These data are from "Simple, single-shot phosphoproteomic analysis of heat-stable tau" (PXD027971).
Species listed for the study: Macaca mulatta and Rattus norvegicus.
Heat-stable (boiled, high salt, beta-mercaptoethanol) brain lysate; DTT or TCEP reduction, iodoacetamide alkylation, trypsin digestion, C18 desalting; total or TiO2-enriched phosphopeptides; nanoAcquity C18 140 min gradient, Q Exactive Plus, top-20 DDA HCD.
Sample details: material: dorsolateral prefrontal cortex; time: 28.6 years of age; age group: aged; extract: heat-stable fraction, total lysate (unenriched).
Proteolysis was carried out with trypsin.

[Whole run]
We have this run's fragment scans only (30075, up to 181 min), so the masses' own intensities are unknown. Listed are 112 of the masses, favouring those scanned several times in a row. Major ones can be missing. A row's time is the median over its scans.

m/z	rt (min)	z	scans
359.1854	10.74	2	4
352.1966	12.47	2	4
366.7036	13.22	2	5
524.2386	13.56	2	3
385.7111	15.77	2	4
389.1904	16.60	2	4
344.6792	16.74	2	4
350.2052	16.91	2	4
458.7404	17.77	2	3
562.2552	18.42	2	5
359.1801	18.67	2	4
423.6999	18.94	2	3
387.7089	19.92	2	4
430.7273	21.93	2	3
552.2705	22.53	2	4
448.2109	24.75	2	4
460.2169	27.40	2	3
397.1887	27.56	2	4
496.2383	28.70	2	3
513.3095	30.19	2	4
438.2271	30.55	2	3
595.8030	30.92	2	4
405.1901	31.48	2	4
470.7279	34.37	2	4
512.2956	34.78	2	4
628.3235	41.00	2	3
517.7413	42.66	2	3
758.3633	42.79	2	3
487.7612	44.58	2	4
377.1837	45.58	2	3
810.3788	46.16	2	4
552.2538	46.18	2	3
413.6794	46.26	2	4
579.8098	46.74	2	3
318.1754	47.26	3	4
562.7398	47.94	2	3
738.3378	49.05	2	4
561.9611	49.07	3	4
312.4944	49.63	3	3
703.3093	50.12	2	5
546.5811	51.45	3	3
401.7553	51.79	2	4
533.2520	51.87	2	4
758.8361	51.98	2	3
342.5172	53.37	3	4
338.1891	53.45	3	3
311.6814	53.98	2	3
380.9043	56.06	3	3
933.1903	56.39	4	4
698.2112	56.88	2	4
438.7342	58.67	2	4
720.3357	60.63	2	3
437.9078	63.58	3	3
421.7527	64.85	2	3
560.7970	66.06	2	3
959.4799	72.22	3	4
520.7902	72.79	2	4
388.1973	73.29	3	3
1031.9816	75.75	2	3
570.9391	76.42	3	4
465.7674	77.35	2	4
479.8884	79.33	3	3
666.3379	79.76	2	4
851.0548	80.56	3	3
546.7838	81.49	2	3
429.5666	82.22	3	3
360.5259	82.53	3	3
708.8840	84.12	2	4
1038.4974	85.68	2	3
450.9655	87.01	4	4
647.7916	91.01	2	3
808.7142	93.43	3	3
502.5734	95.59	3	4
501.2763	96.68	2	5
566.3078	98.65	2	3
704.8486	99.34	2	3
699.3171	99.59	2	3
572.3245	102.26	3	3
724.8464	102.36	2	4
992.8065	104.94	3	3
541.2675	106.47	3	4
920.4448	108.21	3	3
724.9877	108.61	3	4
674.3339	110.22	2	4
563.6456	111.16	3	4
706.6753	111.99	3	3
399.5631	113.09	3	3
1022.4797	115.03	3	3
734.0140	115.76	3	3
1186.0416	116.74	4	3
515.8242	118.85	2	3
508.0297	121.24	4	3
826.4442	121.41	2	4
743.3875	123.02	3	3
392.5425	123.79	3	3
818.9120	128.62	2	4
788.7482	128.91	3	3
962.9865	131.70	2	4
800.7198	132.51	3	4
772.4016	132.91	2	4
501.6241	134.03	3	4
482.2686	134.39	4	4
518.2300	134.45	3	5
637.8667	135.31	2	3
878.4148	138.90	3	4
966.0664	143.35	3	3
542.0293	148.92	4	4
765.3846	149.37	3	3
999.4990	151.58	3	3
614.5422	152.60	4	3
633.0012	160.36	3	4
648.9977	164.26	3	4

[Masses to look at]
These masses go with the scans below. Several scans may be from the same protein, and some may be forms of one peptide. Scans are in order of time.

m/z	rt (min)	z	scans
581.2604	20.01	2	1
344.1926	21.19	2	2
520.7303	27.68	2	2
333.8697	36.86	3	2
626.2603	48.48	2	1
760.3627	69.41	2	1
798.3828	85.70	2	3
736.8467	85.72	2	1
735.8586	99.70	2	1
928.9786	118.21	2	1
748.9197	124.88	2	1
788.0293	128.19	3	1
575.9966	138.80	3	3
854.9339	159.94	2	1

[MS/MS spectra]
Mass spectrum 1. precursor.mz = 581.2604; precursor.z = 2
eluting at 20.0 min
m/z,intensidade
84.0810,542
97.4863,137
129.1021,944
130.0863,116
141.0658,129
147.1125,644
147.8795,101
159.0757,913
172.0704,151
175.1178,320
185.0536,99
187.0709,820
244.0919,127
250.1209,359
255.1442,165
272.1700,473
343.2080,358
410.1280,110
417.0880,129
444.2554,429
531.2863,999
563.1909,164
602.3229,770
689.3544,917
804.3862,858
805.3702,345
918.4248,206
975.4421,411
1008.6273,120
Suggested sequence: DAGNDSASTAPR
Estimated confidence: high, 99%
Protein: Oxidation resistance protein 1 (EGK_19198, A0A8J8Y6V7)
Ion assignments:
531.2863 y5
689.3544 y7
159.0757 a2
804.3862 y8
187.0709 b2
602.3229 y6
272.1700 y2
444.2554 y4
975.4421 y10
343.2080 y3
175.1178 y1
918.4248 y9
255.1442 y2-NH3
172.0704 internal GN
244.0919 b3

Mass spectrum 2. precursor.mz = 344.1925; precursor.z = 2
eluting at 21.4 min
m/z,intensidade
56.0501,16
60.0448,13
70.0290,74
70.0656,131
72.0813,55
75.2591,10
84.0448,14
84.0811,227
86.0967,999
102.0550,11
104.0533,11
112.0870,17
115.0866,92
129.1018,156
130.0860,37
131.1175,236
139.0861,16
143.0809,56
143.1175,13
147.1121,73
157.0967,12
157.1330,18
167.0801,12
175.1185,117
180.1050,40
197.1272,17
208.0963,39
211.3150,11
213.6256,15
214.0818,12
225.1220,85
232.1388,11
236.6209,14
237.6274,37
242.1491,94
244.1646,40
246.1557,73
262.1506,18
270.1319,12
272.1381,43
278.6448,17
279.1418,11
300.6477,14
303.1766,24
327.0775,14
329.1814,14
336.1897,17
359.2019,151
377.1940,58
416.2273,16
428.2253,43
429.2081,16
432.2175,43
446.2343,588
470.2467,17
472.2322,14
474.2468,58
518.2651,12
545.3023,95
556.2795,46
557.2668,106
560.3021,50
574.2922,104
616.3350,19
Suggested sequence: AAVSPSR
Estimated confidence: high, 99%
Protein: Uncharacterized protein (A0A5F8AEE2)
Ion assignments:
446.2343 y4
359.2019 y3
70.0656 immonium P
175.1185 y1
545.3023 y5
242.1491 b3
115.0866 a2
143.0809 b2
72.0813 immonium V
428.2253 y4-H2O
616.3350 y6
262.1506 y2
112.0870 immonium R-NH3
429.2081 y4-NH3
329.1814 b4
60.0448 immonium S

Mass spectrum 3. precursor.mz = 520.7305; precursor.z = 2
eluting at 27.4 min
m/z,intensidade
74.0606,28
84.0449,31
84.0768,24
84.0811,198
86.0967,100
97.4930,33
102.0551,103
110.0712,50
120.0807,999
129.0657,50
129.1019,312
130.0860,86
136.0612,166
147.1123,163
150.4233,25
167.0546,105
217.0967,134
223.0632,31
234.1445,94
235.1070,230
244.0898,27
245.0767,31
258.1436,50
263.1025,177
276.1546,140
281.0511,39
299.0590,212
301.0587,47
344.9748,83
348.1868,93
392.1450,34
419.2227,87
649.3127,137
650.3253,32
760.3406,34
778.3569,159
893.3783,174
Suggested sequence: FDEETANSK
Estimated confidence: high, 99%
Protein: Tropomodulin 2 (TMOD2, A0A1D5QAZ4)
Ion assignments:
120.0807 immonium F
129.1019 y1-H2O
235.1070 a2
84.0811 immonium K-NH3
263.1025 b2
893.3783 y8
147.1123 y1
778.3569 y7
649.3127 y6
102.0551 immonium E
234.1445 y2
348.1868 y3
419.2227 y4
130.0860 y1-NH3
760.3406 y7-H2O
392.1450 b3
84.0449 immonium E-H2O
245.0767 internal DE
74.0606 immonium T

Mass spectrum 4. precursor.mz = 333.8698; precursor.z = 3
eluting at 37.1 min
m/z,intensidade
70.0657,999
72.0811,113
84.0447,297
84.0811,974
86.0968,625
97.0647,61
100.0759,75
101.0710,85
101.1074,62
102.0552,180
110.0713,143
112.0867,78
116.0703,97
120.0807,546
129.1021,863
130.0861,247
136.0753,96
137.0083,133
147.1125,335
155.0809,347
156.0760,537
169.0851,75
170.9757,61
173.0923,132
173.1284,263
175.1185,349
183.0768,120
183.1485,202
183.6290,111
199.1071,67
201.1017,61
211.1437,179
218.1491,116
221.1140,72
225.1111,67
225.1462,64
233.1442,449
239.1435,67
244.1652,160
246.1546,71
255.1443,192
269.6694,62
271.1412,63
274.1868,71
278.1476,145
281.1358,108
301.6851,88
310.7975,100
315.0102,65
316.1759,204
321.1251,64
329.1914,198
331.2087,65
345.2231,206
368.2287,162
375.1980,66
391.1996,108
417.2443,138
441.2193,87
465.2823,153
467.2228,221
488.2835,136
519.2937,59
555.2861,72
Suggested sequence: KKGPTAAQAK
Estimated confidence: high, 99%
Protein: Endothelial differentiation-related factor 1 (Edf1, P69736, Rattus norvegicus)
Ion assignments:
70.0657 immonium P
84.0811 immonium K-NH3
129.1021 b2^2
147.1125 y1
84.0447 immonium Q-NH3
130.0861 y1-NH3
417.2443 y4
488.2835 y5
218.1491 y2
101.0710 immonium Q
271.1412 internal AAQ
101.1074 a1

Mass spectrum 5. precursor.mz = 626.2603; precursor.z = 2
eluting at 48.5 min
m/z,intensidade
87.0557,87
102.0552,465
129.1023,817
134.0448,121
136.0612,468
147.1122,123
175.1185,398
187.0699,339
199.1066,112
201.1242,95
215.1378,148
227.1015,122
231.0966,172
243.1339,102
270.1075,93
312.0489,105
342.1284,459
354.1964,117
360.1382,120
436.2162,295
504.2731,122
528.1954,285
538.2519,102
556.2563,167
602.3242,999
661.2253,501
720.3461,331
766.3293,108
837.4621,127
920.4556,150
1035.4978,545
Suggested sequence: no confident match

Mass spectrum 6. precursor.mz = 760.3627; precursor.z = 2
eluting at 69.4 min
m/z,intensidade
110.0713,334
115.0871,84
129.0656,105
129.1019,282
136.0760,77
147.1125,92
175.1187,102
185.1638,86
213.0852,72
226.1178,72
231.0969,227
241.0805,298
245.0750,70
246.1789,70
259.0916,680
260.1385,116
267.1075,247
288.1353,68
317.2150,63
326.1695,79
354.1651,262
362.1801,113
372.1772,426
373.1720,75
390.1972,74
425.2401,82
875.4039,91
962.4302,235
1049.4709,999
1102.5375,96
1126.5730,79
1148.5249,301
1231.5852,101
Suggested sequence: EELVSSDELQQDK
Estimated confidence: high, 99%
Protein: Oxidation resistance protein 1 (EGK_19198, A0A8J8Y6V7)
Ion assignments:
1049.4709 y9
259.0916 b2
372.1772 b3
1148.5249 y10
241.0805 b2-H2O
129.1019 y1-H2O
354.1651 b3-H2O
962.4302 y8
231.0969 a2
147.1125 y1
875.4039 y7
373.1720 y3-NH3
390.1972 y3
245.0750 internal DE

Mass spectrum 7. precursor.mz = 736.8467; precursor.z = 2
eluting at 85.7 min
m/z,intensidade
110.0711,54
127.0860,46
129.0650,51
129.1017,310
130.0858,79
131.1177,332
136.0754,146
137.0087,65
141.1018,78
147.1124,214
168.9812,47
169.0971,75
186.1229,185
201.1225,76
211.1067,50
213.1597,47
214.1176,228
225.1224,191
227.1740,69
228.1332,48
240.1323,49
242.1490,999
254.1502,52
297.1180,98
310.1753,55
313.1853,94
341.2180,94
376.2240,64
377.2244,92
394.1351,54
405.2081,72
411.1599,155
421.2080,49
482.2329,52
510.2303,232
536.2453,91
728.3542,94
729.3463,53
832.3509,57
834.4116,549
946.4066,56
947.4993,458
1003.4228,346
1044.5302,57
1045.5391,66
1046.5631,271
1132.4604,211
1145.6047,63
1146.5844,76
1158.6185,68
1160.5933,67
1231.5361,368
Suggested sequence: LQVEGGGCSGFQYK
Estimated confidence: high, 99%
Protein: Iron-sulfur cluster assembly 2 homolog, mitochondrial (ISCA2, H9EW17)
Ion assignments:
242.1490 b2
1231.5361 y12
1003.4228 y10
129.1017 y1-H2O
147.1124 y1
1132.4604 y11
225.1224 b2-NH3
136.0754 immonium Y
341.2180 b3
130.0858 y1-NH3
832.3509 y7
946.4066 y9
310.1753 y2
729.3463 y6
421.2080 y3-NH3

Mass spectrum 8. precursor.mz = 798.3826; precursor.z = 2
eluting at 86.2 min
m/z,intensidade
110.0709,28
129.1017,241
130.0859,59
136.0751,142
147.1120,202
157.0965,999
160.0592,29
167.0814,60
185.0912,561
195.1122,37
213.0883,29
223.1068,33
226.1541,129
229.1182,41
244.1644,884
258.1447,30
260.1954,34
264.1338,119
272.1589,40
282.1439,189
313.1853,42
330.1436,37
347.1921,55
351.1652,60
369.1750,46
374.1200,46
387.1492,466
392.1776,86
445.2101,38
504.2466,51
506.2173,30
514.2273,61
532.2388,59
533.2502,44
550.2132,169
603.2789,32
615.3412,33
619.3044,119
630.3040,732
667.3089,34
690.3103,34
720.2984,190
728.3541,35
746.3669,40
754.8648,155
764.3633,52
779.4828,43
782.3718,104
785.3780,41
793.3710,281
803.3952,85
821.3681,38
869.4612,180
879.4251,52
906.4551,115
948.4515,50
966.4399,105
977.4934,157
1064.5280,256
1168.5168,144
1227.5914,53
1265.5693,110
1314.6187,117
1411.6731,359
Suggested sequence: SPPSYSALYPSSDPK
Estimated confidence: high, 99%
Protein: N-deacetylase and N-sulfotransferase 1 (NDST1, F6PL92)
Ion assignments:
157.0965 a2
244.1644 y2
630.3040 y6
185.0912 b2
387.1492 internal PSSD
1411.6731 y13
793.3710 y7
1064.5280 y10
129.1017 y1-H2O
147.1120 y1
282.1439 b3
977.4934 y9
754.8648 y14^2
136.0751 immonium Y
226.1541 y2-H2O
264.1338 b3-H2O
619.3044 internal PSYSAL
1314.6187 y12
906.4551 y8
966.4399 b9
803.3952 b8
514.2273 b5-H2O
167.0814 b2-H2O
351.1652 b4-H2O
532.2388 b5
130.0859 y1-NH3
1227.5914 y11
504.2466 a5
948.4515 b9-H2O
369.1750 b4
533.2502 y5
785.3780 b8-H2O
272.1589 internal SAL
445.2101 y8-NH3^2
195.1122 internal PP
690.3103 b7
603.2789 internal PPSYSA
213.0883 internal DP

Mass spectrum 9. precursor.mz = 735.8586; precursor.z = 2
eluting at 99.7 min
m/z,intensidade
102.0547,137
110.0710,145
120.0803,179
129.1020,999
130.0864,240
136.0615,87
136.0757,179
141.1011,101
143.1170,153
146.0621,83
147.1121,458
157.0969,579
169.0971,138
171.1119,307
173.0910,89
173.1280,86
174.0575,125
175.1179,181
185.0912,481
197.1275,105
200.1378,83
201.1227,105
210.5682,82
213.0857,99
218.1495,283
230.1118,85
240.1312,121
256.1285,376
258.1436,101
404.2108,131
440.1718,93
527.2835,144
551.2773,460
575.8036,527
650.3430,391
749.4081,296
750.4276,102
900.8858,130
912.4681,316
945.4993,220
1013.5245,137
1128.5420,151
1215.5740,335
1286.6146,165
Suggested sequence: SPASDTYVVFGEAK
Estimated confidence: high, 99%
Protein: NAC alpha domain containing (NACAD, A0A1D5RG26)
Ion assignments:
129.1020 y1-H2O
157.0969 a2
185.0912 b2
551.2773 y5
147.1121 y1
650.3430 y6
256.1285 b3
1215.5740 y11
912.4681 y8
749.4081 y7
218.1495 y2
130.0864 y1-NH3
136.0757 immonium Y
120.0803 immonium F
1286.6146 y12
1128.5420 y10
169.0971 internal PA
102.0547 immonium E
1013.5245 y9
404.2108 y4
201.1227 y2-NH3
141.1011 internal PA-CO
440.1718 b5-H2O
200.1378 y2-H2O

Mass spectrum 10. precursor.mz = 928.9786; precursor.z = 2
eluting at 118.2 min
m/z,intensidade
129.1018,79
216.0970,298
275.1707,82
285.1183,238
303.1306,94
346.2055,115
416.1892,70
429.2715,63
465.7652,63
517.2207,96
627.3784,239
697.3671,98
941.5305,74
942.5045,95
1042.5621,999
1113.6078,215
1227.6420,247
Suggested sequence: SQSVDINAPGFNPLAAAGK
Estimated confidence: high, 99%
Protein: Oxidation resistance protein 1 (EGK_19198, A0A8J8Y6V7)
Ion assignments:
1042.5621 y11
216.0970 b2
1227.6420 y13
627.3784 y7
285.1183 b3-H2O
1113.6078 y12
346.2055 y4
517.2207 b5
303.1306 b3
275.1707 y3
129.1018 y1-H2O
416.1892 internal PGFN

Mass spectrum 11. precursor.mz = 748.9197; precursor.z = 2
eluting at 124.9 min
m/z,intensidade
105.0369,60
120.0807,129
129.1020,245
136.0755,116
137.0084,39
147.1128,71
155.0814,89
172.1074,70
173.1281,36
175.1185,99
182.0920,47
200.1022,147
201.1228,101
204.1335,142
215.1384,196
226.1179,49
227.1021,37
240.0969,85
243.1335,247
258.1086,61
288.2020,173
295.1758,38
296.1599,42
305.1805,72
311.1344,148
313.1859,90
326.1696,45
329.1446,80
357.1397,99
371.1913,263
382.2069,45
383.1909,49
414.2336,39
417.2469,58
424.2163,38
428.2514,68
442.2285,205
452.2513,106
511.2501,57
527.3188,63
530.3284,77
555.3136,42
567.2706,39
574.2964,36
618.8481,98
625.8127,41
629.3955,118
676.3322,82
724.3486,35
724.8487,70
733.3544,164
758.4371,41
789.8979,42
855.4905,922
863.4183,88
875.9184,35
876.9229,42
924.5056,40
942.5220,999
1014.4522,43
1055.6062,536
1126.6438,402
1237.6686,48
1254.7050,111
Suggested sequence: LEQALSPEVLELR
Estimated confidence: high, 99%
Protein: BolA-like protein 1 (BOLA1, F7FGU2)
Ion assignments:
942.5220 y8
855.4905 y7
1055.6062 y9
1126.6438 y10
371.1913 b3
243.1335 b2
442.2285 b4
215.1384 a2
288.2020 y2
311.1344 internal EQA-H2O
200.1022 internal QA
629.3955 y5
1254.7050 y11
201.1228 internal LS
175.1185 y1
618.8481 y11-H2O^2
313.1859 internal QAL
240.0969 internal EQ-H2O
329.1446 internal EQA
530.3284 y4
172.1074 internal QA-CO
428.2514 y7^2
527.3188 a5
258.1086 internal EQ
417.2469 y3
1237.6686 y11-NH3
326.1696 internal PEV
555.3136 b5
758.4371 y6
924.5056 y8-H2O
414.2336 a4
424.2163 b4-H2O
227.1021 internal PE
173.1281 internal LS-CO

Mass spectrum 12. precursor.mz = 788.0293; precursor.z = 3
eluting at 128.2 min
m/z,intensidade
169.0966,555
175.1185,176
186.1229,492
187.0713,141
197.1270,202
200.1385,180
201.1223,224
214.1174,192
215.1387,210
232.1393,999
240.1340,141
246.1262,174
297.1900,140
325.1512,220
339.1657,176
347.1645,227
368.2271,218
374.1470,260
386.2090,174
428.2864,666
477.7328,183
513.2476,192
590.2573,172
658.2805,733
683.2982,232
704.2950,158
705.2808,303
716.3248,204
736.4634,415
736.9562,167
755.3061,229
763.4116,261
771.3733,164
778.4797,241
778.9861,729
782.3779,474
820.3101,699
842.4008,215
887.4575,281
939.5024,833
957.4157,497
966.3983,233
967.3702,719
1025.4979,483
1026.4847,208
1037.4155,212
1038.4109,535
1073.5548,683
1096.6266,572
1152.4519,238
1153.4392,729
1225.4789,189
Suggested sequence: no confident match

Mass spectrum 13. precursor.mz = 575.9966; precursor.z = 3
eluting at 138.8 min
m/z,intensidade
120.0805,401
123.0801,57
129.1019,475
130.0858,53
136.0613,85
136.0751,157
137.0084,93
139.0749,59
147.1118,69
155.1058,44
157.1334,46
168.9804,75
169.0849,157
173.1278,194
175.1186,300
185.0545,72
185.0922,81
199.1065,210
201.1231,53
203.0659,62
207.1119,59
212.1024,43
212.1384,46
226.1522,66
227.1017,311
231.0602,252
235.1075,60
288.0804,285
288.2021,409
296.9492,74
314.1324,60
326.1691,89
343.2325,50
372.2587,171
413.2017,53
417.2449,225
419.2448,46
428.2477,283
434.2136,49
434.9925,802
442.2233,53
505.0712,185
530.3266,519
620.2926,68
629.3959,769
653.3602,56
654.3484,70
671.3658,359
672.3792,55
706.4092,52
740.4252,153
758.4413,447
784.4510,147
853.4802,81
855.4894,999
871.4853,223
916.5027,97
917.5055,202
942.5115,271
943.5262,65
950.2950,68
Compared with scan 11, this peptide measures about 229.14 Da heavier. Shared peaks include that scan's y2, y3, y4, y5, y6, y7, y7^2 and y8. Moved by the same mass: scan 11's b4 to 671.3658 (b6 here), b5 to 784.4510 (b7 here).
Suggested sequence: TKLEQALSPEVLELR
Estimated confidence: high, 98%
Protein: BolA-like protein 1 (BOLA1, F7FGU2)
Ion assignments:
855.4894 y7
629.3959 y5
530.3266 y4
758.4413 y6
288.2021 y2
671.3658 b6
227.1017 internal PE
175.1186 y1
428.2477 y7^2
942.5115 y8
417.2449 y3
871.4853 b8
199.1065 internal PE-CO
173.1278 internal LS-CO
740.4252 y6-H2O
784.4510 b7
326.1691 internal PEV
853.4802 b8-H2O
185.0922 internal SP
654.3484 b6-NH3
314.1324 internal SPE
653.3602 b6-H2O
201.1231 internal LS
413.2017 internal SPEV
343.2325 b3
419.2448 y7-H2O^2
212.1384 b2-H2O

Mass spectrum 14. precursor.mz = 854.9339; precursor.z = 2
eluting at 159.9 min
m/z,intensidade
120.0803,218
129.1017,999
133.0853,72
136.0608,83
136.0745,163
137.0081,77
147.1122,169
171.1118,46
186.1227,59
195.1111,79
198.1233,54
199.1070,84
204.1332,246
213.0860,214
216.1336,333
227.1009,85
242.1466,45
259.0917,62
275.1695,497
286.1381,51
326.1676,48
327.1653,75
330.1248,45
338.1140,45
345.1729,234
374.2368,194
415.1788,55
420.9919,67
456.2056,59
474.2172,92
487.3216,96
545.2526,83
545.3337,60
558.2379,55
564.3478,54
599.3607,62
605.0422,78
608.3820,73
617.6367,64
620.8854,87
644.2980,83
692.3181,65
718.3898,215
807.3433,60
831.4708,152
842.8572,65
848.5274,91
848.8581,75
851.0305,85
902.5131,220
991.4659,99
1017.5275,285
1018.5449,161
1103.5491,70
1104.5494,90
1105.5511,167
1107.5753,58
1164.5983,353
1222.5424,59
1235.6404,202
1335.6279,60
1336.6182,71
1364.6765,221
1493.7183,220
Suggested sequence: SKEEAFDAICQLVAGK
Estimated confidence: high, 99%
Protein: Tubulin polymerization-promoting protein family member 3 (TPPP3, A0A5F8APG9)
Ion assignments:
129.1017 y1-H2O
275.1695 y3
1164.5983 y11
216.1336 b2
1017.5275 y10
204.1332 y2
345.1729 b3
1364.6765 y13
902.5131 y9
1493.7183 y14
120.0803 immonium F
718.3898 y7
1235.6404 y12
374.2368 y4
147.1122 y1
831.4708 y8
991.4659 b9
487.3216 y5
474.2172 b4
199.1070 b2-NH3
545.2526 b5
327.1653 b3-H2O
692.3181 b6
259.0917 internal EE
807.3433 b7
1335.6279 b12
186.1227 y2-H2O
1222.5424 b11
456.2056 b4-H2O
198.1233 b2-H2O
171.1118 internal VA
242.1466 internal QL
330.1248 internal EEA

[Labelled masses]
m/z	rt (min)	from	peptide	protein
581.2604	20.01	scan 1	DAGNDSASTAPR	Oxidation resistance protein 1 (A0A8J8Y6V7)
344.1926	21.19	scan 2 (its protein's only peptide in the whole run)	AAVSPSR	Uncharacterized protein (A0A5F8AEE2) (rests on one peptide)
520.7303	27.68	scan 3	FDEETANSK	TMOD2
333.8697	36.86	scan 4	KKGPTAAQAK	Edf1
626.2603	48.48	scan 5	unlabelled	-
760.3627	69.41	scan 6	EELVSSDELQQDK	Oxidation resistance protein 1 (A0A8J8Y6V7)
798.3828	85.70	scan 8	SPPSYSALYPSSDPK	NDST1
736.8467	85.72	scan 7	LQVEGGGCSGFQYK	ISCA2
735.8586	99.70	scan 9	SPASDTYVVFGEAK	NACAD
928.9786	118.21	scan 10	SQSVDINAPGFNPLAAAGK	Oxidation resistance protein 1 (A0A8J8Y6V7)
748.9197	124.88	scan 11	LEQALSPEVLELR	BOLA1
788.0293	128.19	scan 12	unlabelled	-
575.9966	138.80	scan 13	TKLEQALSPEVLELR	BOLA1
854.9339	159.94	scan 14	SKEEAFDAICQLVAGK	TPPP3

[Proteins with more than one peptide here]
- Scans 1, 6 and 10: 3 peptides of Oxidation resistance protein 1 (EGK_19198, A0A8J8Y6V7). These scans cover residues 13-31, 317-328 and 349-361 of its 846 residues.
- Scans 11 and 13: 2 peptides of BolA-like protein 1 (BOLA1, F7FGU2). These scans cover residues 38-52 of its 137 residues.